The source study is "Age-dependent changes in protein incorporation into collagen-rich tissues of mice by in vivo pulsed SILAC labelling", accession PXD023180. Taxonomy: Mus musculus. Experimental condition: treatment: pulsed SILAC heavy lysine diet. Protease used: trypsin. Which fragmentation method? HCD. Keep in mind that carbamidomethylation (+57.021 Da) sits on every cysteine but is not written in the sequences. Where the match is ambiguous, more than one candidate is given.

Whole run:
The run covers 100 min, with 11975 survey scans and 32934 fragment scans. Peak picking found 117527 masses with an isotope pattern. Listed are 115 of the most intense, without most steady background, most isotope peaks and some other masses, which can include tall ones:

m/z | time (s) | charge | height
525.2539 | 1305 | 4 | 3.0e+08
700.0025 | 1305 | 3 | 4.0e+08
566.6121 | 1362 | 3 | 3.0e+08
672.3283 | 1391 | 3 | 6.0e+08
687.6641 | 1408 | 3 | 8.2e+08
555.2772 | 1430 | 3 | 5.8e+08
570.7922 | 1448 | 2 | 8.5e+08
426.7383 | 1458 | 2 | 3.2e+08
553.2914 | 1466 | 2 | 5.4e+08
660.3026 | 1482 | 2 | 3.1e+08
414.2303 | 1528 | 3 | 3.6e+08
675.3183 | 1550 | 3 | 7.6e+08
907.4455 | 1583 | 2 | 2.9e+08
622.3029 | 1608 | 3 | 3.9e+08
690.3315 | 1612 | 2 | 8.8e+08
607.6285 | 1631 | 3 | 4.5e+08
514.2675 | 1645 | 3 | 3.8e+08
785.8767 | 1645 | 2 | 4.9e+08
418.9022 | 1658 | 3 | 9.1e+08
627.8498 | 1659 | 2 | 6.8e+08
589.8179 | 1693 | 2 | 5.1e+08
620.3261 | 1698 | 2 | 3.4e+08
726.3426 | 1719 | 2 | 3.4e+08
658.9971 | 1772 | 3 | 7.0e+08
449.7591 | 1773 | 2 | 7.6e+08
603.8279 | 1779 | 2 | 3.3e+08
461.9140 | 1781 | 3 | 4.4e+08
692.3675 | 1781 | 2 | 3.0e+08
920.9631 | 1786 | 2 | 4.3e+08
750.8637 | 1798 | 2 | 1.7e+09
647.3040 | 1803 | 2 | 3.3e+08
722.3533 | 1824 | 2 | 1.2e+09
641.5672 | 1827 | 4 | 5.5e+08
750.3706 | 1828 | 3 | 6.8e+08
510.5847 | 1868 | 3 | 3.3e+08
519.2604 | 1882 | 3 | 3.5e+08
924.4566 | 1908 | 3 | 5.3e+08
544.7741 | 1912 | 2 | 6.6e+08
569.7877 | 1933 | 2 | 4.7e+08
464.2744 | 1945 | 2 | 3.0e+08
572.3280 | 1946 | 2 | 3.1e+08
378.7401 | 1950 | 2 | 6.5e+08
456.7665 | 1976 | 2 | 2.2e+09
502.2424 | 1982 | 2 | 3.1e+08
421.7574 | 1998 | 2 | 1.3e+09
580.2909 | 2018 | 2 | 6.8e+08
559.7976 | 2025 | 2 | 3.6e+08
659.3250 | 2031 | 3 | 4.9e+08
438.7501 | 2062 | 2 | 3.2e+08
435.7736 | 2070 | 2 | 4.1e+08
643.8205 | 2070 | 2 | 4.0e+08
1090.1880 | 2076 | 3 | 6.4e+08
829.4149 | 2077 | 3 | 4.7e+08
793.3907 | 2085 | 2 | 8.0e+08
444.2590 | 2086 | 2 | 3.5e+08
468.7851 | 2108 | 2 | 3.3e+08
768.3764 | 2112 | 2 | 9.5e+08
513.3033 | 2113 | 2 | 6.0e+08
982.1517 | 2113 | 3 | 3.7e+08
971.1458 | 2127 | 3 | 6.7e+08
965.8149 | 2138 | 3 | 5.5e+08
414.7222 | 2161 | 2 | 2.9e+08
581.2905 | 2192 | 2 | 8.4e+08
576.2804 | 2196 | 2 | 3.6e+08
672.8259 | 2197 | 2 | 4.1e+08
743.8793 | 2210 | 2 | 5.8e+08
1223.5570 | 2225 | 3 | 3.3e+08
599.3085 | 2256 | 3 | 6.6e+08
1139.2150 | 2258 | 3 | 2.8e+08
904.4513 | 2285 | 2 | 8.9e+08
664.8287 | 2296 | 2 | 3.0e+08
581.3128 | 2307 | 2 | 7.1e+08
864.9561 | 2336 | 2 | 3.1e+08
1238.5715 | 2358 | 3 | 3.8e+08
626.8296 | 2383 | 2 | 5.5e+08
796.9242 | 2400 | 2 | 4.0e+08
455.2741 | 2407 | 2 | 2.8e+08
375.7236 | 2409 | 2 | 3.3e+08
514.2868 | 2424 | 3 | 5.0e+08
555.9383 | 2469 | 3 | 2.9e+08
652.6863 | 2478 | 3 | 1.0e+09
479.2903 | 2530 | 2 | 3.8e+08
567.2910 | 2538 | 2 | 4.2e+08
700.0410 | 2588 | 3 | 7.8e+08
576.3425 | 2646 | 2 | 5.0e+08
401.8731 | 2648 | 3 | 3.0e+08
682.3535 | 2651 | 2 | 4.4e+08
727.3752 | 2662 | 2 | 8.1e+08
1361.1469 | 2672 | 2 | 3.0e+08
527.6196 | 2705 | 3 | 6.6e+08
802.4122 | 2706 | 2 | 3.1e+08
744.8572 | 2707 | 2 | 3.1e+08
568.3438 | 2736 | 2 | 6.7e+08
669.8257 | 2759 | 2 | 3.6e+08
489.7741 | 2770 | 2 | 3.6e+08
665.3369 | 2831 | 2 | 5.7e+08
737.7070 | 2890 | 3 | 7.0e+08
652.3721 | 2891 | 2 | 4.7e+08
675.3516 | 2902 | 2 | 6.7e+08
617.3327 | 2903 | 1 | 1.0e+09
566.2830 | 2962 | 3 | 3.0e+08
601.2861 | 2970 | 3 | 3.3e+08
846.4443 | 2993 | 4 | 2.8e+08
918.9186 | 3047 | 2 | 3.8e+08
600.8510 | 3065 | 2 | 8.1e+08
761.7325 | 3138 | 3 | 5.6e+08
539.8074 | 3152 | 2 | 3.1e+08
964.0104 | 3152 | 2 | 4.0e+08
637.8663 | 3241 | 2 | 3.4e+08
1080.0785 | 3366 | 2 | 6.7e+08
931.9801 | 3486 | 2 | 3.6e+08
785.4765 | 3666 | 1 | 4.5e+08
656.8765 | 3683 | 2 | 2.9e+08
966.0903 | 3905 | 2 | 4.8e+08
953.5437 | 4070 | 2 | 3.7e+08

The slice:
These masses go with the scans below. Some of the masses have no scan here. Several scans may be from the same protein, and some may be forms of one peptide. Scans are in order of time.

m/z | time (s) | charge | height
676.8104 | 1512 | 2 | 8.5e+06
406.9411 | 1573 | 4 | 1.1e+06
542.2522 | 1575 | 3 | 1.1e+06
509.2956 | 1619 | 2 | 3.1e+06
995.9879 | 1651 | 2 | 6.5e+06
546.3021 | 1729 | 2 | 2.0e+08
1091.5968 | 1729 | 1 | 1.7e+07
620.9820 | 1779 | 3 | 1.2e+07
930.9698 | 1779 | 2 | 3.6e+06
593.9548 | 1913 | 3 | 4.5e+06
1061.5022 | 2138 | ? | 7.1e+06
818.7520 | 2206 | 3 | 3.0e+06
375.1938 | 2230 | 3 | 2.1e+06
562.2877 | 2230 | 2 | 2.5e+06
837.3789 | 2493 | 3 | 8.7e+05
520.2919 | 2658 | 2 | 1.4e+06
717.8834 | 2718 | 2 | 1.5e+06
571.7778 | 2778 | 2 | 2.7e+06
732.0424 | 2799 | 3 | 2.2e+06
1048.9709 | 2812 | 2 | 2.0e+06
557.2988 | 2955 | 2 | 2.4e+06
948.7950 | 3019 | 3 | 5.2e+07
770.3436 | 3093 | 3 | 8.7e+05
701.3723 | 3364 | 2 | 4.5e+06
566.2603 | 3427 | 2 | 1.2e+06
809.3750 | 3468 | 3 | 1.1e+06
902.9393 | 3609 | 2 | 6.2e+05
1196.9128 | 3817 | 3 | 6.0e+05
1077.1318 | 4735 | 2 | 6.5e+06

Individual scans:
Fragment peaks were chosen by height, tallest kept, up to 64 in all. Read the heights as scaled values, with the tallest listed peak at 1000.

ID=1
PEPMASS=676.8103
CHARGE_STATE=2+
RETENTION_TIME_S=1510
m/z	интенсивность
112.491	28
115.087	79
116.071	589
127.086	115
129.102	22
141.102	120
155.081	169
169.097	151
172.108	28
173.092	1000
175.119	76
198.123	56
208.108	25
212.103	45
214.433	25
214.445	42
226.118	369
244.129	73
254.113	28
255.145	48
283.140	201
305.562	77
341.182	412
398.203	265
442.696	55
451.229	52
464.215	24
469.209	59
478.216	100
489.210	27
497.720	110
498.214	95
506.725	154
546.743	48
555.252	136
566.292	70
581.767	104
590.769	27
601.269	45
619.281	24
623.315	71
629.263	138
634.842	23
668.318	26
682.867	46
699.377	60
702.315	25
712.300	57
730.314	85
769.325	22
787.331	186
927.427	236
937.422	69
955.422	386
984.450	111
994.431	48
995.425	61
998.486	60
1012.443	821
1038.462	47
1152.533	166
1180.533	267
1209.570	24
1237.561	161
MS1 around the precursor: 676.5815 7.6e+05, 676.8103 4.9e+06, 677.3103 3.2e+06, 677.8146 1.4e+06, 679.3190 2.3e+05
Annotated peaks: 116.071 [y1], 141.102 [int PA-28], 155.081 [y2-18], 169.097 [int PA], 173.092 [y2], 226.118 [y3-18], 244.129 [y3], 283.140 [int GPAG], 341.182 [y4], 398.203 [y5], 442.696 [b9^2], 451.229 [int PAGPAG], 469.209 [b10-18^2], 478.216 [b10^2], 497.720 [b11-18^2], 498.214 [b11-17^2], 506.725 [b11^2], 546.743 [b12-17^2], 555.252 [b12^2], 566.292 [y7], 581.767 [b13-18^2], 590.769 [b13^2], 601.269 [a6], 619.281 [b14^2], 623.315 [y8], 629.263 [b6], 702.315 [a7], 712.300 [b7-18], 730.314 [b7], 769.325 [b8-18], 787.331 [b8], 927.427 [a10], 955.422 [b10], 984.450 [a11], 994.431 [b11-18], 995.425 [b11-17], 1012.443 [b11], 1152.533 [a13], 1180.533 [b13], 1237.561 [b14]
First choice: NGDRGETGPAGPAGP (0.99)

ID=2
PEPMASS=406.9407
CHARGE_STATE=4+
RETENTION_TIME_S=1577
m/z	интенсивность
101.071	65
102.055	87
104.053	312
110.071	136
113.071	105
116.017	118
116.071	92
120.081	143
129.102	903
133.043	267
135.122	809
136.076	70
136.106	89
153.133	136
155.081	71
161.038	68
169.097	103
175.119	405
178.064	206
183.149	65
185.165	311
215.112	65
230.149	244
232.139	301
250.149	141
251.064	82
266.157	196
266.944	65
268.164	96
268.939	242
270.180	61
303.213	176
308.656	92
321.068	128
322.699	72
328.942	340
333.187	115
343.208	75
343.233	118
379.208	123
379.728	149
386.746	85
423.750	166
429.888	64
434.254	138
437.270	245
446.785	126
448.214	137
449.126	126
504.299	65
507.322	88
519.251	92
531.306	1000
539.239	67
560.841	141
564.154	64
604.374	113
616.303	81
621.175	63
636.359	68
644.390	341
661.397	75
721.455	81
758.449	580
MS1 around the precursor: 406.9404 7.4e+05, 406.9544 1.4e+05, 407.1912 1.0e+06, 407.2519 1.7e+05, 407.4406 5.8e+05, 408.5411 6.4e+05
Annotated peaks: 101.071 [Q immonium], 104.053 [M immonium], 133.043 [a1], 175.119 [y1], 266.157 [y4^2], 303.213 [y2], 321.068 [b2], 322.699 [y5^2], 343.233 [int TKL], 386.746 [y6^2], 434.254 [y3], 437.270 [y7^2], 449.126 [b3], 531.306 [y4], 564.154 [b4], 621.175 [b5], 644.390 [y5]
First choice: CCQDGMTKLPMKR (0.99)

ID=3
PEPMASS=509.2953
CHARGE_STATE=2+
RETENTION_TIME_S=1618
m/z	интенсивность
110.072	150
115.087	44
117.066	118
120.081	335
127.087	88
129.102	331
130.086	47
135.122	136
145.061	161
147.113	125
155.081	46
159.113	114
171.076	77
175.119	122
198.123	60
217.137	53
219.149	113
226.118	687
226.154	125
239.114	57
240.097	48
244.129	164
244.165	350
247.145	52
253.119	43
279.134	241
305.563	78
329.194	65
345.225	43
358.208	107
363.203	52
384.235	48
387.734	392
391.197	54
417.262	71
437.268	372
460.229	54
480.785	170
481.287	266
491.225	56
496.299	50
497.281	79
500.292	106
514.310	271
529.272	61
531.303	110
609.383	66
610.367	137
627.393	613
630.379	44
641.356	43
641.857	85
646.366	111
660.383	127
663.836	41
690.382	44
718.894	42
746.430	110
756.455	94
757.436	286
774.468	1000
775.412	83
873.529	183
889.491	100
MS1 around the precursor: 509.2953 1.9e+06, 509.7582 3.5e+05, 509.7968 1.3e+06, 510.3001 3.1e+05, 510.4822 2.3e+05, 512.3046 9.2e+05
Annotated peaks: 117.066 [a2], 120.081 [F immonium], 129.102 [y1-18], 130.086 [y1-17], 145.061 [b2], 147.113 [y1], 219.149 [int VF-28], 226.118 [b3-18], 226.154 [y2-18], 244.129 [b3], 244.165 [y2], 247.145 [int VF], 358.208 [y3], 363.203 [a4], 384.235 [int LRN], 387.734 [y6^2], 391.197 [b4], 417.262 [int FLR], 437.268 [y7^2], 480.785 [y8^2], 481.287 [int LRNP], 496.299 [y4-18], 497.281 [y4-17], 500.292 [precursor-18^2], 514.310 [y4], 531.303 [int FLRN], 610.367 [y5-17], 627.393 [y5], 660.383 [b6], 757.436 [y6-17], 774.468 [y6], 873.529 [y7]
First choice: GSVFLRNPK (0.99)

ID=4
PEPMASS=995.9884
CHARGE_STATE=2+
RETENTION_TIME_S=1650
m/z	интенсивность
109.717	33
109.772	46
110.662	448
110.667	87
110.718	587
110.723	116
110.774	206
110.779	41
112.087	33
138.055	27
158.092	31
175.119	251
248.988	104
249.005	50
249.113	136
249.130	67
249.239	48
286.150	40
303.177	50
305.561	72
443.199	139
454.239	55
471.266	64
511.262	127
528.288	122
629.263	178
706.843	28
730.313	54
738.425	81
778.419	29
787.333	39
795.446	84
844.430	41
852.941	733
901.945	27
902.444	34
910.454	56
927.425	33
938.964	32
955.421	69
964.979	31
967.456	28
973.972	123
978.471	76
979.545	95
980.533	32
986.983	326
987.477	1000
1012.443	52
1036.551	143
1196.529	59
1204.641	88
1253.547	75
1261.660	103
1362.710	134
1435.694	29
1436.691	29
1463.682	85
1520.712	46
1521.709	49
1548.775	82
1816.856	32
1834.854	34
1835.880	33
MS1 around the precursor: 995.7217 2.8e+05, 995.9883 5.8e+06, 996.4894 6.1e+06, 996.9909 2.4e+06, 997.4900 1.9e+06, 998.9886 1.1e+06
Compared with scan 1, the neutral mass is about 638.36 Da heavier. Shared peaks include that scan's b6, b7, b8, b10 and b11. Moved by the same mass: scan 1's y5 to 1036.551 (y12 here), y7 to 1204.641 (y14 here), y8 to 1261.660 (y15 here).
Annotated peaks: 112.087 [R-17 immonium], 158.092 [y1-17], 175.119 [y1], 286.150 [y3-17], 303.177 [y3], 443.199 [b4], 454.239 [y5-17], 471.266 [y5], 511.262 [y6-17], 528.288 [y6], 629.263 [b6], 730.313 [b7], 738.425 [y8], 778.419 [y9-17], 787.333 [b8], 795.446 [y9], 844.430 [y19-17^2], 852.941 [y19^2], 901.945 [y20-17^2], 902.444 [y20-17^2 iso1], 910.454 [y20^2], 927.425 [a10], 938.964 [y21^2], 955.421 [b10], 986.983 [precursor-18^2], 987.477 [precursor-17^2], 1012.443 [b11], 1036.551 [y12], 1196.529 [b13], 1204.641 [y14], 1253.547 [b14], 1261.660 [y15], 1362.710 [y16], 1435.694 [a16], 1436.691 [a16 iso1], 1463.682 [b16], 1520.712 [b17], 1521.709 [b17 iso1], 1548.775 [y18], 1816.856 [b21]
First choice: NGDRGETGPAGP(ox)AGPIGPAGAR (0.75)

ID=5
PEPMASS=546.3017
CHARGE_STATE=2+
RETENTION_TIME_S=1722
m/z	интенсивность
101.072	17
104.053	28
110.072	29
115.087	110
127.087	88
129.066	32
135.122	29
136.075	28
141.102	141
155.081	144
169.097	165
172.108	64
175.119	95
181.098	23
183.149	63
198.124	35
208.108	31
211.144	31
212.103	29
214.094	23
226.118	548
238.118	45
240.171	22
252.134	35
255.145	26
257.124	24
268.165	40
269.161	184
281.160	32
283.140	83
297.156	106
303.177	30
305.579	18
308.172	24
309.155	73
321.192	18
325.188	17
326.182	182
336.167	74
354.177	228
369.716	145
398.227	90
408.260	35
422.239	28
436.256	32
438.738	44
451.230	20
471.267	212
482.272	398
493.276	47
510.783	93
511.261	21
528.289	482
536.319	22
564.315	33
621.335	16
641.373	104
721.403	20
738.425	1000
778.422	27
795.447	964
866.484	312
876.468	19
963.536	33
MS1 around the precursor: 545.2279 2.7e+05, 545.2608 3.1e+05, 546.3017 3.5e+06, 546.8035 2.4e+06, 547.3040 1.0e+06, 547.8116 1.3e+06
Annotated peaks: 101.072 [a2], 127.087 [int GP-28], 129.066 [b2], 141.102 [int PA-28], 155.081 [int GP], 169.097 [int PA], 175.119 [y1], 183.149 [int PI-28], 198.124 [a3], 208.108 [b3-18], 211.144 [int PI], 226.118 [b3], 268.165 [int GPI], 269.161 [a4], 283.140 [int GPAG], 297.156 [b4], 303.177 [y3], 321.192 [y7^2], 325.188 [int GPIG], 326.182 [a5], 336.167 [b5-18], 354.177 [b5], 369.716 [y8^2], 398.227 [y9^2], 436.256 [int PAGPI], 451.230 [b6], 471.267 [y5], 482.272 [y11^2], 493.276 [int PAGPIG], 510.783 [y12^2], 511.261 [y6-17], 528.289 [y6], 536.319 [a7], 564.315 [b7], 621.335 [b8], 641.373 [y7], 721.403 [y8-17], 738.425 [y8], 778.422 [y9-17], 795.447 [y9], 866.484 [y10], 963.536 [y11]
First choice: AGPAGPIGPAGAR (0.99)

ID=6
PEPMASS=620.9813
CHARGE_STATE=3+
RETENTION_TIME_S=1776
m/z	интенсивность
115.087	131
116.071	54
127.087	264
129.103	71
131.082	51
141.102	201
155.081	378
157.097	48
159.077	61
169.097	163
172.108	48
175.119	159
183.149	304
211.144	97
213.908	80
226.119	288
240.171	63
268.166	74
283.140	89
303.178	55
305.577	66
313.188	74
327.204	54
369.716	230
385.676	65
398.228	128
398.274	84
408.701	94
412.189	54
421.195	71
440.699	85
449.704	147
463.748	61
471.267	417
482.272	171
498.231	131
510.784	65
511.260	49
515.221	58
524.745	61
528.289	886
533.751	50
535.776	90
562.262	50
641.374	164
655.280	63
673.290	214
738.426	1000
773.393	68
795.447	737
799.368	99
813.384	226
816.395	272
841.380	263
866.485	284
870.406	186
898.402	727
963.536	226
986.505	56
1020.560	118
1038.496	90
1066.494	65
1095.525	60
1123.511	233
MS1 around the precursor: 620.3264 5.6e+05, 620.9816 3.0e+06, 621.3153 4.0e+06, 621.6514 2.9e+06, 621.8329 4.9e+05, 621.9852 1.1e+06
Compared with scan 5, this peptide measures about 769.33 Da heavier. Recurring here: that scan's y8, y8^2, y9, y9^2, y10, y11, y11^2 and y12^2. Moved by the same mass: scan 5's b2 to 898.402 (b10 here), b4 to 1066.494 (b12 here), b5 to 1123.511 (b13 here).
Annotated peaks: 127.087 [int GP-28], 131.082 [int TG-28], 141.102 [int PA-28], 155.081 [int GP], 159.077 [int TG], 169.097 [int PA], 175.119 [y1], 183.149 [int PI-28], 211.144 [int PI], 226.119 [int GPA], 268.166 [int GPI], 283.140 [int GPAG], 303.178 [y3], 369.716 [y8^2], 385.676 [b8^2], 398.228 [y9^2], 412.189 [b9-18^2], 421.195 [b9^2], 440.699 [b10-18^2], 449.704 [b10^2], 471.267 [y5], 482.272 [y11^2], 498.231 [b11^2], 510.784 [y12^2], 511.260 [y6-17], 515.221 [b5], 524.745 [b12-18^2], 528.289 [y6], 533.751 [b12^2], 562.262 [b13^2], 641.374 [y7], 655.280 [b7-18], 673.290 [b7], 738.426 [y8], 795.447 [y9], 813.384 [a9], 841.380 [b9], 866.485 [y10], 870.406 [a10], 898.402 [b10], 963.536 [y11], 1020.560 [y12], 1038.496 [a12], 1066.494 [b12], 1095.525 [a13], 1123.511 [b13]
First choice: GDRGETGPAGPAGPIGPAGAR (0.99)

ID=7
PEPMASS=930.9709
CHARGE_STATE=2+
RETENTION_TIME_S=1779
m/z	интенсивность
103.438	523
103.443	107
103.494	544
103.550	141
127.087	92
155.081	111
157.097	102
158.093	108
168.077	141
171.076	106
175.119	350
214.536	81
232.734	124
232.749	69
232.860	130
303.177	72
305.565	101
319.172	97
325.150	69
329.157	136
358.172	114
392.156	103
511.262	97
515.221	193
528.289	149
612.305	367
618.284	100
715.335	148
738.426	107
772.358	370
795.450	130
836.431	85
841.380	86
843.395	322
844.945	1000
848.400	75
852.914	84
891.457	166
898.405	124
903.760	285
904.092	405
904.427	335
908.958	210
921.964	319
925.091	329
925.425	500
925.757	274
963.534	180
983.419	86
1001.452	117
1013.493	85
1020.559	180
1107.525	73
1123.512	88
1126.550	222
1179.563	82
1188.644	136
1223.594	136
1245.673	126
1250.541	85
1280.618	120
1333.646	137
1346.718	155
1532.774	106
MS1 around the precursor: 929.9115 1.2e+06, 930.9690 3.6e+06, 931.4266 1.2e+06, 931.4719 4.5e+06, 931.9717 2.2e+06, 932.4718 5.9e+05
Same neutral mass as scan 6, at another charge and at about the same time. The peaks in common include that scan's b13, y1, y3, y6, y8, y9, y11 and y12.
Annotated peaks: 158.093 [y1-17], 175.119 [y1], 303.177 [y3], 329.157 [b3], 511.262 [y6-17], 515.221 [b5], 528.289 [y6], 738.426 [y8], 795.450 [y9], 836.431 [y19-17^2], 841.380 [b9], 844.945 [y19^2], 898.405 [b10], 921.964 [precursor-18^2], 963.534 [y11], 1020.559 [y12], 1123.512 [b13], 1188.644 [y14], 1245.673 [y15], 1333.646 [b15], 1346.718 [y16], 1532.774 [y18]
First choice: GDRGETGPAGPAGPIGPAGAR (0.99)

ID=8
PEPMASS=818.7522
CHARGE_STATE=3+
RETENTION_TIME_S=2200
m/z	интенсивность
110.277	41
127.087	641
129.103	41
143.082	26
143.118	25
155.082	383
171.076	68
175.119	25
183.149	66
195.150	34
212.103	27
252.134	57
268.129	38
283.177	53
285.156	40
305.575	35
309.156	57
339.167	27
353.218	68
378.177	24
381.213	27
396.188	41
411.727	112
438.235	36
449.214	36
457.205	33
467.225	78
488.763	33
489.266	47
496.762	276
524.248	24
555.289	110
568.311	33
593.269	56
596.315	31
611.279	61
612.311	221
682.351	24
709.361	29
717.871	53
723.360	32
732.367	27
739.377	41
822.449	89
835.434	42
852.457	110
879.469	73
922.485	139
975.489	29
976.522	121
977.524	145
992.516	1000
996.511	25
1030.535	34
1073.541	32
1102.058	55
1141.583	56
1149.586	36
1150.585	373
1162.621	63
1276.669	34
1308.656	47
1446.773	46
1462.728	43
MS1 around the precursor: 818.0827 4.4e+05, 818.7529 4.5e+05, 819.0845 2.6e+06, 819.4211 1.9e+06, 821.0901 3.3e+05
Annotated peaks: 127.087 [a2], 143.082 [int P(ox)G-28], 155.082 [b2], 171.076 [int P(ox)G], 175.119 [y1], 252.134 [b3], 268.129 [int P(ox)GP], 283.177 [int PGK], 285.156 [int GLN], 309.156 [b4], 339.167 [int PPGS], 378.177 [b5-18], 381.213 [int LP(ox)GP], 396.188 [b5], 411.727 [y8^2], 438.235 [int P(ox)GPIG], 449.214 [b6-18], 457.205 [int PGSAGS], 467.225 [b6], 496.762 [y10^2], 524.248 [b7], 555.289 [y5], 568.311 [int PGKDGL], 593.269 [b8-18], 611.279 [b8], 612.311 [y6], 723.360 [b17-17^2], 822.449 [y8], 879.469 [y9], 922.485 [y19^2], 975.489 [y10-17], 992.516 [y10], 1073.541 [y23^2], 1102.058 [y24^2], 1141.583 [y25-18^2], 1150.585 [y25^2], 1162.621 [y12], 1276.669 [y13], 1446.773 [y15], 1462.728 [b17]
First choice: GPPGSAGSPGKDGLNGLP(ox)GPIGP(ox)P(ox)GPR (0.35); alternatively GPPGSAGSPGKDGLNGLP(ox)GPIGPP(ox)GP(ox)R (0.35)
The fragments leave the site open.

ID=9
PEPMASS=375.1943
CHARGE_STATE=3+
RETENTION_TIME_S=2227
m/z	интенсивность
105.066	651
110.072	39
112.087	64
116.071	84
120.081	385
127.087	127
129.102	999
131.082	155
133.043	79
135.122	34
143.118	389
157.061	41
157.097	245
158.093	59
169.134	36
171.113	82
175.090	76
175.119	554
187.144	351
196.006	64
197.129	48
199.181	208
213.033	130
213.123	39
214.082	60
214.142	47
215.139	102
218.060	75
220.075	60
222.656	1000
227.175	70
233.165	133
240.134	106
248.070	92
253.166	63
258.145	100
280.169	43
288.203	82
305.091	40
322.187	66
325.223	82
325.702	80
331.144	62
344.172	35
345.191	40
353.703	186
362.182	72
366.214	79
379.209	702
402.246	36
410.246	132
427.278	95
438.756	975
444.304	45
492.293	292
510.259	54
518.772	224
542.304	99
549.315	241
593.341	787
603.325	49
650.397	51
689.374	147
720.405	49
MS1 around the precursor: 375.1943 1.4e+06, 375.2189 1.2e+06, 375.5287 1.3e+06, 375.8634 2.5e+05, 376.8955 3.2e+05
Annotated peaks: 112.087 [R-17 immonium], 120.081 [F immonium], 133.043 [C(cam) immonium], 158.093 [y1-17], 175.119 [y1], 214.142 [y3-17^2], 220.075 [a2], 222.656 [y3^2], 248.070 [b2], 280.169 [y4^2], 305.091 [b3], 331.144 [int CGL], 345.191 [y5-17^2], 353.703 [y5^2], 410.246 [y6^2], 427.278 [y3-17], 438.756 [y7^2], 444.304 [y3], 510.259 [y8-17^2], 518.772 [y8^2], 542.304 [y4-17], 689.374 [y5-17]
First choice: SCGLFDLRR (0.99)

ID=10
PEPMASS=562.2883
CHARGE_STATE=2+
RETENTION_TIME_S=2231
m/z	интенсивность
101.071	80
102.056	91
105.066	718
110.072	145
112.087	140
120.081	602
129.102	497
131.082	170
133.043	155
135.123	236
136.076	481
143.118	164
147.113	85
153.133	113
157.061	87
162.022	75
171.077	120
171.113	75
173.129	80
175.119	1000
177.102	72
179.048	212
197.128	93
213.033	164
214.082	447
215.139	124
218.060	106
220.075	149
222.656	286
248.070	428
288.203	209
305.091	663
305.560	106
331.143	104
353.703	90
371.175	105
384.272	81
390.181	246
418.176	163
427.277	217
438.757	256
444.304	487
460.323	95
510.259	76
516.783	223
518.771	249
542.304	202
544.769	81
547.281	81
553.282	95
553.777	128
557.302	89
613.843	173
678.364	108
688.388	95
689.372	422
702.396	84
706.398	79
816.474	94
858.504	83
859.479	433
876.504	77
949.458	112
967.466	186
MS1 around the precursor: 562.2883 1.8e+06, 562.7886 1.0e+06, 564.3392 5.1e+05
The same neutral mass as scan 9, at another charge and at about the same time. The peaks in common include scan 9's b2, b3, y1, y3, y5^2, y7^2 and y8^2.
Annotated peaks: 112.087 [R-17 immonium], 120.081 [F immonium], 133.043 [C(cam) immonium], 143.118 [int GL-28], 171.113 [int GL], 175.119 [y1], 218.060 [int CG], 220.075 [a2], 248.070 [b2], 305.091 [b3], 331.143 [int CGL], 353.703 [y5^2], 390.181 [a4], 418.176 [b4], 427.277 [y3-17], 438.757 [y7^2], 444.304 [y3], 510.259 [y8-17^2], 518.771 [y8^2], 542.304 [y4-17], 553.282 [precursor-18^2], 553.777 [precursor-17^2], 688.388 [y5-18], 689.372 [y5-17], 706.398 [y5], 859.479 [y7-17], 876.504 [y7], 949.458 [b8]
First choice: SCGLFDLRR (0.99)

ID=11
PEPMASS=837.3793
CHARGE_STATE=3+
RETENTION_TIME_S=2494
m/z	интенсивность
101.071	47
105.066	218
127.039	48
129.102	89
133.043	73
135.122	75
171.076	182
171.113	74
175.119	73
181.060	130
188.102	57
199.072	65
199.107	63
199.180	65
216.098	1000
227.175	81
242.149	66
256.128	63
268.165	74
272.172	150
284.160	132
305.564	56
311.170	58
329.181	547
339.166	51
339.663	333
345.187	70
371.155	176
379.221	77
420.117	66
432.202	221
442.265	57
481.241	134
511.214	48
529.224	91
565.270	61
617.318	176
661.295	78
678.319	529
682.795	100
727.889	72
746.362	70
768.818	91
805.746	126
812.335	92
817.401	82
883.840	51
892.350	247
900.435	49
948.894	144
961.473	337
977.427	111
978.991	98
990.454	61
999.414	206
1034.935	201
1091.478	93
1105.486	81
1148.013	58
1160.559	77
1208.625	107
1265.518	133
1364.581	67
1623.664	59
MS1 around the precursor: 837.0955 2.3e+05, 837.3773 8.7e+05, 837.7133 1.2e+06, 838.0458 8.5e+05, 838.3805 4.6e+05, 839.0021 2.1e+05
Annotated peaks: 101.071 [Q immonium], 133.043 [C(cam) immonium], 175.119 [y1], 188.102 [a2], 199.072 [b2-17], 199.180 [int LL-28], 216.098 [b2], 227.175 [int LL], 242.149 [int QL], 272.172 [y2], 311.170 [b3-18], 329.181 [b3], 420.117 [int CSGD], 432.202 [y3], 442.265 [b4], 617.318 [y5], 682.795 [y11^2], 746.362 [y6], 768.818 [y13^2], 812.335 [y14^2], 817.401 [y7], 883.840 [y15-17^2], 892.350 [y15^2], 948.894 [y16^2], 977.427 [y8], 999.414 [y17^2], 1034.935 [y18^2], 1091.478 [y19^2], 1105.486 [y9], 1148.013 [y20^2], 1265.518 [y10], 1364.581 [y11], 1623.664 [y14]
First choice: SQLLATLCSGDVCQCAEGKCPR (0.99)

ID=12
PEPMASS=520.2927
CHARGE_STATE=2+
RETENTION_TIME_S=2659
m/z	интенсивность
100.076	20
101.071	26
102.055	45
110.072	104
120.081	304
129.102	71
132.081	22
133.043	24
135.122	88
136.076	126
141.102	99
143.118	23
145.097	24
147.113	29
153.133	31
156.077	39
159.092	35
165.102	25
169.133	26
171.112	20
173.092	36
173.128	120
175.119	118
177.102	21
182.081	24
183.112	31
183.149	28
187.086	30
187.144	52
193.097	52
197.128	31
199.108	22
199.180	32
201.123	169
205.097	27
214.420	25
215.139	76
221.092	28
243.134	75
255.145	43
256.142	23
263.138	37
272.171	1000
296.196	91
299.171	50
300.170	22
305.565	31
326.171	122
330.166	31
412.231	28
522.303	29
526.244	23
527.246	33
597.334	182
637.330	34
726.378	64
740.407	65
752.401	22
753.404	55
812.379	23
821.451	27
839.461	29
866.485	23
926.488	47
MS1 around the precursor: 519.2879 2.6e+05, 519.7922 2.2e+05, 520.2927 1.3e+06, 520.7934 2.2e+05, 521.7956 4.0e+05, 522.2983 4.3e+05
Annotated peaks: 102.055 [E immonium], 173.128 [a2], 175.119 [y1], 183.112 [b2-18], 201.123 [b2], 215.139 [int IE-28], 243.134 [int IE], 255.145 [y2-17], 272.171 [y2], 296.196 [b3-18], 299.171 [y5^2], 326.171 [int PLD], 330.166 [int SIE], 597.334 [y5], 726.378 [y6], 821.451 [y7-18], 839.461 [y7], 926.488 [y8]
First choice: LSIEPLDPR (0.99)

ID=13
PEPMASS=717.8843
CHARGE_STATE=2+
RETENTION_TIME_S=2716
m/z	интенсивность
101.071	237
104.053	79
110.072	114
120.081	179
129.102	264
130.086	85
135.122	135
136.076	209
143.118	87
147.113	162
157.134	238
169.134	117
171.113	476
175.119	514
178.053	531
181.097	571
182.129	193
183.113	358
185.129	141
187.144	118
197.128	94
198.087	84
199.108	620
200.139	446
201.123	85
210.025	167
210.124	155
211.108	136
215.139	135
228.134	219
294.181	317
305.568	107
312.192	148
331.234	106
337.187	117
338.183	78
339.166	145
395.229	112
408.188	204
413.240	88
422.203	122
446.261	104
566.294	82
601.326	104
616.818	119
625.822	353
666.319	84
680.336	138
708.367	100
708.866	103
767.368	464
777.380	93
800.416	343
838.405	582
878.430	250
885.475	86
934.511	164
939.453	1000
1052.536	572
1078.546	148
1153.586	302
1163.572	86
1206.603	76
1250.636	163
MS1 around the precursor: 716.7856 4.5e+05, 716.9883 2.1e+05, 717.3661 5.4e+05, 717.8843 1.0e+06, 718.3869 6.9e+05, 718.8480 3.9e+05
Annotated peaks: 136.076 [Y immonium], 157.134 [a2], 175.119 [y1], 185.129 [b2], 294.181 [int PTL-18], 312.192 [int PTL], 413.240 [int PTLT], 566.294 [y4], 616.818 [y11-18^2], 625.822 [y11^2], 680.336 [y5], 767.368 [y6], 838.405 [y7], 939.453 [y8], 1052.536 [y9], 1153.586 [y10], 1250.636 [y11]
First choice: LAPTLTASNYLDR (0.99)

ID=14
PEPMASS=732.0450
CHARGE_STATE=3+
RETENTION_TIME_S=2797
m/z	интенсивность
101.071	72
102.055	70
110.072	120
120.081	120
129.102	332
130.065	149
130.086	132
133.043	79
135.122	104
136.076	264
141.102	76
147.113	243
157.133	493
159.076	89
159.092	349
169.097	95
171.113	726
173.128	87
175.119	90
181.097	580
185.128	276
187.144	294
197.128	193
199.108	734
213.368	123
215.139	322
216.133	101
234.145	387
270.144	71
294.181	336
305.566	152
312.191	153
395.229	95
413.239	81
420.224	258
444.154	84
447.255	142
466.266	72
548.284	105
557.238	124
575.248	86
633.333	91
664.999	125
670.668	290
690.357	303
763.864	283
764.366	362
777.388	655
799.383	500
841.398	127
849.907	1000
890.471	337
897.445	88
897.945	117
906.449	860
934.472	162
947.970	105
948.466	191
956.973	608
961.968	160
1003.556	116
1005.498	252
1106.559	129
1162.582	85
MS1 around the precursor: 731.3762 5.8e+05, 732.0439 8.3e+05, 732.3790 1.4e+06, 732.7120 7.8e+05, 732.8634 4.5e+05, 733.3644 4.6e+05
Relative to scan 13, this peptide measures about 759.36 Da heavier. Shared peaks include scan 13's b2. Shifted by that mass, divided by the ion's charge: scan 13's y1 to 934.472 (y7 here), y11^2 to 1005.498 (y17^2 here).
Annotated peaks: 101.071 [Q immonium], 102.055 [E immonium], 129.102 [y1-18], 130.086 [y1-17], 136.076 [Y immonium], 141.102 [int AP-28], 147.113 [y1], 157.133 [a2], 159.076 [int AS], 159.092 [W immonium], 169.097 [int AP], 171.113 [int PT-28], 181.097 [int PT-18], 185.128 [b2], 187.144 [int TL-28], 197.128 [int TL-18], 199.108 [int PT], 215.139 [int TL], 216.133 [y2-18], 234.145 [y2], 270.144 [int APT], 294.181 [int PTL-18], 312.191 [int PTL], 413.239 [int PTLT], 420.224 [y3], 548.284 [y4], 670.668 [y17^3], 763.864 [y12^2], 764.366 [y12^2 iso1], 799.383 [y13^2], 841.398 [y14-17^2], 849.907 [y14^2], 897.445 [y15-18^2], 897.945 [y15-18^2 iso1], 906.449 [y15^2], 934.472 [y7], 947.970 [y16-18^2], 948.466 [y16-17^2], 956.973 [y16^2], 1005.498 [y17^2], 1162.582 [y9]
First choice: LAPTLTASNYLDRTEQWSK (0.99)

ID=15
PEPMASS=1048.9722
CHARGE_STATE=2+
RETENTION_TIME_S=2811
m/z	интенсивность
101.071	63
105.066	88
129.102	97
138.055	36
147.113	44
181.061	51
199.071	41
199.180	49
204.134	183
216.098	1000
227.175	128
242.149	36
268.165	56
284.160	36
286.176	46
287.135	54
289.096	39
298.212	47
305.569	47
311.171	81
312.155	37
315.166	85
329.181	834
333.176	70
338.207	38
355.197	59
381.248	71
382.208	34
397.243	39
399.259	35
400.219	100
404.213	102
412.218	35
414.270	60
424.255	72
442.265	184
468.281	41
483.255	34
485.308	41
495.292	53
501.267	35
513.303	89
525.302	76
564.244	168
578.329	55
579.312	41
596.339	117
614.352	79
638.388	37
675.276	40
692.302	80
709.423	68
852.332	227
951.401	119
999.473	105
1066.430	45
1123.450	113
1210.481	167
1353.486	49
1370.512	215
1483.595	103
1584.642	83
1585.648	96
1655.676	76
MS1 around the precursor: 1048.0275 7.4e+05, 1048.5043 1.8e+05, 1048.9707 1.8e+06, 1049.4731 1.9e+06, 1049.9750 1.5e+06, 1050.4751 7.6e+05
Compared with scan 11, the neutral mass is about 413.19 Da lighter. Shared peaks include that scan's b2, b3 and b4. Moved by the same mass: that scan's y5 to 204.134 (y2 here), y6 to 333.176 (y3 here), y7 to 404.213 (y4 here), y8 to 564.244 (y5 here), y9 to 692.302 (y6 here).
Annotated peaks: 101.071 [Q immonium], 129.102 [y1-18], 147.113 [y1], 199.071 [b2-17], 199.180 [int LL-28], 204.134 [y2], 216.098 [b2], 227.175 [int LL], 242.149 [int QL], 268.165 [int LAT-18], 286.176 [int LAT], 289.096 [int CQ], 298.212 [int LLA], 311.171 [b3-18], 312.155 [b3-17], 315.166 [y3-18], 329.181 [b3], 333.176 [y3], 399.259 [int LLAT], 404.213 [y4], 414.270 [a4], 424.255 [b4-18], 442.265 [b4], 485.308 [a5], 495.292 [b5-18], 513.303 [b5], 564.244 [y5], 596.339 [b6-18], 614.352 [b6], 675.276 [y6-17], 692.302 [y6], 709.423 [b7-18], 852.332 [y7], 951.401 [y8], 1066.430 [y9], 1123.450 [y10], 1210.481 [y11], 1353.486 [y12-17], 1370.512 [y12], 1483.595 [y13], 1584.642 [y14], 1585.648 [y14 iso1], 1655.676 [y15]
First choice: SQLLATLCSGDVCQCAEGK (0.99)

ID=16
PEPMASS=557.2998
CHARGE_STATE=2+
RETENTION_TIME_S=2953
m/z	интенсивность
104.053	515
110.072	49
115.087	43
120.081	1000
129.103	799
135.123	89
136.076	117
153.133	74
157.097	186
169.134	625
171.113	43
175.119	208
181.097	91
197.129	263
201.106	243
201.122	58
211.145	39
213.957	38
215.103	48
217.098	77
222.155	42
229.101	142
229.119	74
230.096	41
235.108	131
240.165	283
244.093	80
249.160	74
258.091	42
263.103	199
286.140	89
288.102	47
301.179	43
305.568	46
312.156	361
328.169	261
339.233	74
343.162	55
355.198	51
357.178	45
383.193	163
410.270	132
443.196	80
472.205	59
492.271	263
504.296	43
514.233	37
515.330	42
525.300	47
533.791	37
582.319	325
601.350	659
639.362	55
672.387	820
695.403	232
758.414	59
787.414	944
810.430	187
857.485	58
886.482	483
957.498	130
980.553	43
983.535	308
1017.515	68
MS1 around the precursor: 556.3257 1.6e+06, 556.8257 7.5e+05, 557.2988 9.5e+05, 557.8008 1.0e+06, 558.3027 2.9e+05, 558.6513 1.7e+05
Annotated peaks: 120.081 [F immonium], 129.103 [a2], 135.123 [y1-18], 153.133 [y1], 157.097 [b2], 222.155 [y2-18], 240.165 [y2], 244.093 [int GDA], 286.140 [int DLG], 339.233 [y3], 343.162 [int GDAV], 357.178 [int LGDA], 410.270 [y4], 525.300 [y5], 582.319 [y6], 695.403 [y7], 810.430 [y8], 957.498 [y9]
First choice: GVFDLGDAVSK(+6) (0.99)

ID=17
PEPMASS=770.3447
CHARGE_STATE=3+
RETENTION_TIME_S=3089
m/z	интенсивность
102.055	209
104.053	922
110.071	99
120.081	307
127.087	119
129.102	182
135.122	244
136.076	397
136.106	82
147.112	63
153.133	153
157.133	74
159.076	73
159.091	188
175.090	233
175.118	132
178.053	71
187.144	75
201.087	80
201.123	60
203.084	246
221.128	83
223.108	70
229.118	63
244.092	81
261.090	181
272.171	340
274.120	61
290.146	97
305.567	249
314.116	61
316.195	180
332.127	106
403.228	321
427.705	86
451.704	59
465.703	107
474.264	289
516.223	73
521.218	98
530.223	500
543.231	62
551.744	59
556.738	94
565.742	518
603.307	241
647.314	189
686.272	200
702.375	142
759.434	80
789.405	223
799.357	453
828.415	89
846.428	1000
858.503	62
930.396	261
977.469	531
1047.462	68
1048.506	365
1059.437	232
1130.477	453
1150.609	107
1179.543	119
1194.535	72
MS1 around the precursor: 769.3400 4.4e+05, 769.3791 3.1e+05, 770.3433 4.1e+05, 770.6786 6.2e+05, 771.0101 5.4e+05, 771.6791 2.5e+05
Annotated peaks: 102.055 [E immonium], 104.053 [M immonium], 110.071 [H immonium], 135.122 [y1-18], 136.076 [Y immonium], 136.106 [y1-17], 153.133 [y1], 159.076 [b2], 175.090 [int AM-28], 201.087 [int EA], 201.123 [int DL-28], 203.084 [int AM], 229.118 [int DL], 261.090 [int ME], 274.120 [int AMA], 314.116 [int MEA-18], 316.195 [y2], 332.127 [int MEA], 403.228 [y3], 465.703 [b9^2], 474.264 [y4], 521.218 [b10-18^2], 530.223 [b10^2], 556.738 [b11-18^2], 565.742 [b11^2], 603.307 [y5], 686.272 [b7], 702.375 [y6], 789.405 [y7], 799.357 [b8], 828.415 [y8-18], 846.428 [y8], 930.396 [b9], 977.469 [y9], 1048.506 [y10], 1059.437 [b10], 1130.477 [b11], 1179.543 [y11]
First choice: ASSHSTDLMEAMAMGSVEASYK(+6) (0.99)

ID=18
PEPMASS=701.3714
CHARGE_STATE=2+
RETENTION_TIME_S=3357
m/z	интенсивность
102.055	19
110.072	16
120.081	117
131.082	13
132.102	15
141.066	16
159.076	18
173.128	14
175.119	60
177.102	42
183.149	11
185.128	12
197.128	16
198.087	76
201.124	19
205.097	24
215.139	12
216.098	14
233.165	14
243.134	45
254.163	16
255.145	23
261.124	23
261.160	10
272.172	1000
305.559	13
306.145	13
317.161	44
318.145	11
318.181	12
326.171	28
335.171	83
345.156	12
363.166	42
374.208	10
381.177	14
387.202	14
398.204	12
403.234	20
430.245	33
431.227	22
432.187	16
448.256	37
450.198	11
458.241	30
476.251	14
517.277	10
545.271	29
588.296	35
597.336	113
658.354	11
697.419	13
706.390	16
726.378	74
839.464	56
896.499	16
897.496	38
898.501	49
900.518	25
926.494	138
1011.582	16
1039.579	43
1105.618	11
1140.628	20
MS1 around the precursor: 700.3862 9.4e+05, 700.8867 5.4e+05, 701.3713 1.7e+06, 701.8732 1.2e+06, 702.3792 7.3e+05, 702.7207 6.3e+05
Relative to scan 12, the neutral mass is about 362.16 Da heavier. The peaks in common include that scan's y1, y2, y5, y6, y7 and y8.
Annotated peaks: 102.055 [E immonium], 120.081 [F immonium], 131.082 [a2], 141.066 [b2-18], 159.076 [b2], 173.128 [int LS-28], 175.119 [y1], 177.102 [int GF-28], 198.087 [b3-18], 201.124 [int LS], 205.097 [int GF], 215.139 [int IE-28], 216.098 [b3], 233.165 [int FL-28], 243.134 [int IE], 254.163 [y2-18], 255.145 [y2-17], 261.160 [int FL], 272.172 [y2], 306.145 [int TGF], 318.181 [int GFL], 326.171 [int PLD], 335.171 [a4], 345.156 [b4-18], 363.166 [b4], 387.202 [y3], 448.256 [a5], 458.241 [b5-18], 476.251 [b5], 545.271 [b6-18], 597.336 [y5], 658.354 [b7-18], 726.378 [y6], 839.464 [y7], 926.494 [y8], 1039.579 [y9]
First choice: GTGFLSIEPLDPR (0.99)

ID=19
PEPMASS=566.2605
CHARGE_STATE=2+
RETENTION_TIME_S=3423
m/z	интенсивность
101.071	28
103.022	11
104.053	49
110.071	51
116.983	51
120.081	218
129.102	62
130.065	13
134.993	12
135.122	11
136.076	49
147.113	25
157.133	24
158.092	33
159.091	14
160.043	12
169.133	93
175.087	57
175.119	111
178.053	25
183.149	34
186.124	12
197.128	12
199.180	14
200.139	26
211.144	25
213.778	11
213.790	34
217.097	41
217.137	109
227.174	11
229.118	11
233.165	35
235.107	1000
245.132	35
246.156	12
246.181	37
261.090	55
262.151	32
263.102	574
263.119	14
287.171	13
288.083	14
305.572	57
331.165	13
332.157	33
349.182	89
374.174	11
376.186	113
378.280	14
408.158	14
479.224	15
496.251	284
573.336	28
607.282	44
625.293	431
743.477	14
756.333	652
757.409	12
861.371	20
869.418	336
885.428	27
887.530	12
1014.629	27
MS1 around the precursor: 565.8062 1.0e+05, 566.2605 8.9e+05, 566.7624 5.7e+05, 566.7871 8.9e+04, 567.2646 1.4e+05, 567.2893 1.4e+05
Annotated peaks: 104.053 [M immonium], 120.081 [F immonium], 158.092 [y1-17], 175.119 [y1], 217.137 [int LM-28], 235.107 [a2], 245.132 [int LM], 261.090 [int ME], 262.151 [y2], 263.102 [b2], 332.157 [y3-17], 349.182 [y3], 374.174 [int LME], 376.186 [b3], 408.158 [int MEF], 479.224 [y4-17], 496.251 [y4], 607.282 [y5-18], 625.293 [y5], 756.333 [y6], 869.418 [y7]
First choice: DFLMEFSSR (0.99)

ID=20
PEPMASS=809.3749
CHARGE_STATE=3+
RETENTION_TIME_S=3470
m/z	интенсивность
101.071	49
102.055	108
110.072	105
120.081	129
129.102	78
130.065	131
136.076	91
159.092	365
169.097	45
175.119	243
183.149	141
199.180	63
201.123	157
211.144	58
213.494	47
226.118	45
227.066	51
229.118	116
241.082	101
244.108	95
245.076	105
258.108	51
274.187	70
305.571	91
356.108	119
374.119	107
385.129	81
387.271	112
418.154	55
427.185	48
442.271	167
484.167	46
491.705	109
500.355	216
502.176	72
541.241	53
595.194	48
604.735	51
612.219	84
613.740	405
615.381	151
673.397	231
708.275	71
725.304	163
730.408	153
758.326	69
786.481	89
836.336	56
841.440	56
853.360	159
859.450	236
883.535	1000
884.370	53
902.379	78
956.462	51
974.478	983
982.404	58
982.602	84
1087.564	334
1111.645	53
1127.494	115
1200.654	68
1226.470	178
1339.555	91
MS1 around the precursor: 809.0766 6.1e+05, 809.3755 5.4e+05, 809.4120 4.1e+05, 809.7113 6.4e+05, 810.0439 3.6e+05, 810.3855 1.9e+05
Annotated peaks: 101.071 [Q immonium], 102.055 [E immonium], 110.072 [H immonium], 175.119 [y1], 201.123 [int DL-28], 227.066 [int ED-18], 229.118 [int DL], 245.076 [int ED], 258.108 [int QE], 274.187 [y2], 356.108 [int EED-18], 374.119 [int EED], 387.271 [y3], 427.185 [b7^2], 491.705 [b8^2], 500.355 [y4], 502.176 [int QEED], 595.194 [b5-17], 604.735 [b10-18^2], 612.219 [b5], 613.740 [b10^2], 615.381 [y5], 708.275 [b6-17], 725.304 [b6], 730.408 [y6], 836.336 [b7-17], 841.440 [y7-18], 853.360 [b7], 859.450 [y7], 956.462 [y8-18], 974.478 [y8], 982.404 [b8], 1087.564 [y9], 1200.654 [y10], 1226.470 [b10], 1339.555 [b11]
First choice: NN(deam)HNMLQEEDLIDEDDILVR (0.55); alternatively NNHN(deam)MLQEEDLIDEDDILVR (0.30); alternatively N(deam)NHNMLQEEDLIDEDDILVR (0.10)
The fragments leave the site open.

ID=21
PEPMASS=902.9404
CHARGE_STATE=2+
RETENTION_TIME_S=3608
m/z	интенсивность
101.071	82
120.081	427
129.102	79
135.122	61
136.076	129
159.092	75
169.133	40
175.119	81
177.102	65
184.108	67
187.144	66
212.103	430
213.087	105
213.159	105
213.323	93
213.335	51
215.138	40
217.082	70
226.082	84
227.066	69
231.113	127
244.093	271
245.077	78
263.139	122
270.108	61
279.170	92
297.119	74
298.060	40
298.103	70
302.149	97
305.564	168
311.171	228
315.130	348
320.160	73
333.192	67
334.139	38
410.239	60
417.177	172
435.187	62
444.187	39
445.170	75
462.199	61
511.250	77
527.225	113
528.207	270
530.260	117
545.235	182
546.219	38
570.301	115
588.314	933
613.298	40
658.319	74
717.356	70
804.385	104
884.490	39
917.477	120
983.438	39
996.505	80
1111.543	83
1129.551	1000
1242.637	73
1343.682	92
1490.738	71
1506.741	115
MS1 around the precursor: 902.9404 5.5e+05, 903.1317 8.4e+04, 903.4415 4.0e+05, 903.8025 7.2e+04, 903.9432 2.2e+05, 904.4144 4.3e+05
Annotated peaks: 101.071 [a1], 120.081 [F immonium], 129.102 [y1-18], 159.092 [W immonium], 187.144 [int TI-28], 213.087 [int PD], 215.138 [int TI], 217.082 [int SE], 226.082 [b2-18], 227.066 [b2-17], 244.093 [b2], 297.119 [b3-18], 298.103 [b3-17], 302.149 [int AFT-18], 315.130 [b3], 320.160 [int AFT], 333.192 [y2], 334.139 [int DAF], 435.187 [int DAFT], 444.187 [b4-18], 445.170 [b4-17], 462.199 [b4], 545.235 [b5-18], 546.219 [b5-17], 570.301 [y5-18], 588.314 [y5], 658.319 [b6-18], 717.356 [y6], 804.385 [y7], 917.477 [y8], 1111.543 [y10-18], 1129.551 [y10], 1242.637 [y11], 1343.682 [y12], 1490.738 [y13]
First choice: QDAFTIPDISEPGTWK (0.99)

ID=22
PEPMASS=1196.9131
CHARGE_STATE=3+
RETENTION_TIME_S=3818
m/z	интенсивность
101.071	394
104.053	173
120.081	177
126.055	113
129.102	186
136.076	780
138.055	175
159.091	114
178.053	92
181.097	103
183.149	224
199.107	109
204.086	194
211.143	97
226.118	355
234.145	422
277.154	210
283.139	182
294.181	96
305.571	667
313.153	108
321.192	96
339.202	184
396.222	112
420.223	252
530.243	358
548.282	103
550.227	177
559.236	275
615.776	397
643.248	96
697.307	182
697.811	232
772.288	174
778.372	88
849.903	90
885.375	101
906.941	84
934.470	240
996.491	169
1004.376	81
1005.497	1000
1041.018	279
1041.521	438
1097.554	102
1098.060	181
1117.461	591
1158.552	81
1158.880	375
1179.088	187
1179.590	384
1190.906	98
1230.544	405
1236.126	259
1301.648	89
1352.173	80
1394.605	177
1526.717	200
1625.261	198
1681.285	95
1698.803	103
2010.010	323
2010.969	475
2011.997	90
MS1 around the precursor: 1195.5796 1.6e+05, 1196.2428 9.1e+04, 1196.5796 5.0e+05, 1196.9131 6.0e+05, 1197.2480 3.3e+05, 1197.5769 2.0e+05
Annotated peaks: 101.071 [Q immonium], 104.053 [M immonium], 129.102 [y1-18], 136.076 [Y immonium], 159.091 [W immonium], 181.097 [int PT-18], 183.149 [a2], 199.107 [int PT], 211.143 [b2], 226.118 [int PQ], 234.145 [y2], 277.154 [int IY], 283.139 [int PQG], 321.192 [b3-18], 339.202 [b3], 396.222 [b4], 420.223 [y3], 548.282 [y4], 643.248 [int PQGCAE], 778.372 [y6], 849.903 [y14^2], 885.375 [b8], 934.470 [y7], 996.491 [y17-18^2], 1005.497 [y17^2], 1041.018 [y18^2], 1041.521 [y18^2 iso1], 1097.554 [y19^2], 1098.060 [y19^2 iso1], 1117.461 [b10], 1158.552 [y30^3], 1158.880 [y30^3 iso1], 1179.088 [y20^2], 1179.590 [y20^2 iso1], 1230.544 [b11], 1526.717 [y12], 1698.803 [y14]
First choice: LPQGCAEQ(deam)TMIYLAPTLTASNYLDRTEQWSK with an M+2 precursor (0.90)

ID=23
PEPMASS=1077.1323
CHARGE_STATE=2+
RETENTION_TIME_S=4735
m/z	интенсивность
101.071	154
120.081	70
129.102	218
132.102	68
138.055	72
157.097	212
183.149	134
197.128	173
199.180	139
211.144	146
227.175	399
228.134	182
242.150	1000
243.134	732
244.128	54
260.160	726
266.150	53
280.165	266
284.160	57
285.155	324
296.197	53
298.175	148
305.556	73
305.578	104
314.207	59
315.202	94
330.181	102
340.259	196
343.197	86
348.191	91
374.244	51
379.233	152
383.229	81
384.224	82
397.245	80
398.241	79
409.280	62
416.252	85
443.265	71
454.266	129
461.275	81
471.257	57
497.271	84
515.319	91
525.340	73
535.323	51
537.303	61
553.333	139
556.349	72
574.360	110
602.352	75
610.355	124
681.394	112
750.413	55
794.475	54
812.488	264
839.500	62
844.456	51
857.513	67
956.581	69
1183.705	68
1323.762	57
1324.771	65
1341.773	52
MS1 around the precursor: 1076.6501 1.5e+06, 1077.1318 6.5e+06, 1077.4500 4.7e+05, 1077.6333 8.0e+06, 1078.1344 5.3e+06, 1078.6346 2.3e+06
Annotated peaks: 101.071 [Q immonium], 120.081 [F immonium], 132.102 [y1], 199.180 [a2], 227.175 [b2], 242.150 [y2-18], 243.134 [y2-17], 244.128 [int SVG], 260.160 [y2], 266.150 [int PSV-18], 280.165 [int PLS-18], 284.160 [int PSV], 285.155 [int NLG], 298.175 [int PLS], 330.181 [int LFS-18], 340.259 [b3], 343.197 [int SVGV], 348.191 [int LFS], 374.244 [int LLF], 383.229 [int PSVV], 384.224 [int VNLG], 397.245 [int PLSV], 398.241 [y4-18], 416.252 [y4], 454.266 [int PLSVG], 461.275 [int LLFS], 497.271 [int PSVVN], 515.319 [y5], 553.333 [int PLSVGV], 556.349 [b5-18], 574.360 [b5], 602.352 [y6], 610.355 [int PSVVNL], 794.475 [y8-18], 812.488 [y8], 839.500 [b8-18], 857.513 [b8], 956.581 [b9], 1183.705 [b11], 1323.762 [b13-18], 1324.771 [b13-18 iso1], 1341.773 [b13]
First choice: LLLFSPSVVNLGTPLSVGVQL (0.99)

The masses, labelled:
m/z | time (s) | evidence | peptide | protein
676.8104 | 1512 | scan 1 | NGDRGETGPAGPAGP | Col1a1
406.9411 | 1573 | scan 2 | CCQDGMTKLPMKR | C4b (or a close relative)
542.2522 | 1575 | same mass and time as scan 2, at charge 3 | CCQDGMTKLPMKR | C4b (or a close relative)
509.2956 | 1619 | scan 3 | GSVFLRNPK | C4b (or a close relative)
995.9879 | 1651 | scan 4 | NGDRGETGPAGP(ox)AGPIGPAGAR (uncertain) | Col1a1, if the peptide is right
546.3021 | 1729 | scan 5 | AGPAGPIGPAGAR | Col1a1
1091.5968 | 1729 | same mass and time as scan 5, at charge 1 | AGPAGPIGPAGAR | Col1a1
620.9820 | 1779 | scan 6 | GDRGETGPAGPAGPIGPAGAR | Col1a1
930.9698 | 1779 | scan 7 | GDRGETGPAGPAGPIGPAGAR | Col1a1
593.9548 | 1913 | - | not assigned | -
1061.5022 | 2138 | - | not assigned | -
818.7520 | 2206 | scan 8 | GPPGSAGSPGKDGLNGLP(ox)GPIGP(ox)P(ox)GPR (only a guess) | Col1a1, if the peptide is right
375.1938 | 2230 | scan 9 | SCGLFDLRR | C4b (or a close relative)
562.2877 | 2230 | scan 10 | SCGLFDLRR | C4b (or a close relative)
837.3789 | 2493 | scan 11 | SQLLATLCSGDVCQCAEGKCPR | C4b (or a close relative)
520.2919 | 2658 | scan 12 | LSIEPLDPR | C4b (or a close relative)
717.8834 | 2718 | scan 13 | LAPTLTASNYLDR | C4b (or a close relative)
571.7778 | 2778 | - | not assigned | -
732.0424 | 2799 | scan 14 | LAPTLTASNYLDRTEQWSK | C4b
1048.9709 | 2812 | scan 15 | SQLLATLCSGDVCQCAEGK | C4b (or a close relative)
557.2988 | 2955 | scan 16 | GVFDLGDAVSK(+6) | C4b
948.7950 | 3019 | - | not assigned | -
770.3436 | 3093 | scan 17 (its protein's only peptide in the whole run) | ASSHSTDLMEAMAMGSVEASYK(+6) | Pkm (rests on one peptide)
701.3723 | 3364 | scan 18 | GTGFLSIEPLDPR | C4b (or a close relative)
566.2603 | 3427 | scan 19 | DFLMEFSSR | C4b (or a close relative)
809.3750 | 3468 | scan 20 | NN(deam)HNMLQEEDLIDEDDILVR (site uncertain) | C4b
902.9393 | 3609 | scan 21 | QDAFTIPDISEPGTWK | C4b
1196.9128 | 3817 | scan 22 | LPQGCAEQ(deam)TMIYLAPTLTASNYLDRTEQWSK with an M+2 precursor | C4b
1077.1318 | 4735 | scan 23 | LLLFSPSVVNLGTPLSVGVQL | C4b (or a close relative)

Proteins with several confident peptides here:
- Scans 1, 5, 6 and 7: 3 peptides of Collagen alpha-1(I) chain (Col1a1, P11087). These scans cover residues 1052-1073 of its 1453 residues. Scans 4 and 8 may belong here too.
- Scans 2, 3, 9, 10, 11, 12, 13, 14, 15, 16, 18, 19, 20, 21, 22 and 23: 15 peptides of Complement C4-B (C4b, P01029). These scans cover residues 23-43, 54-62, 94-102, 197-212, 466-478, 700-712, 754-773, 915-925, 1002-1032, 1570-1591 and 1726-1734 of its 1738 residues. 10 of the peptides could also come from a close relative.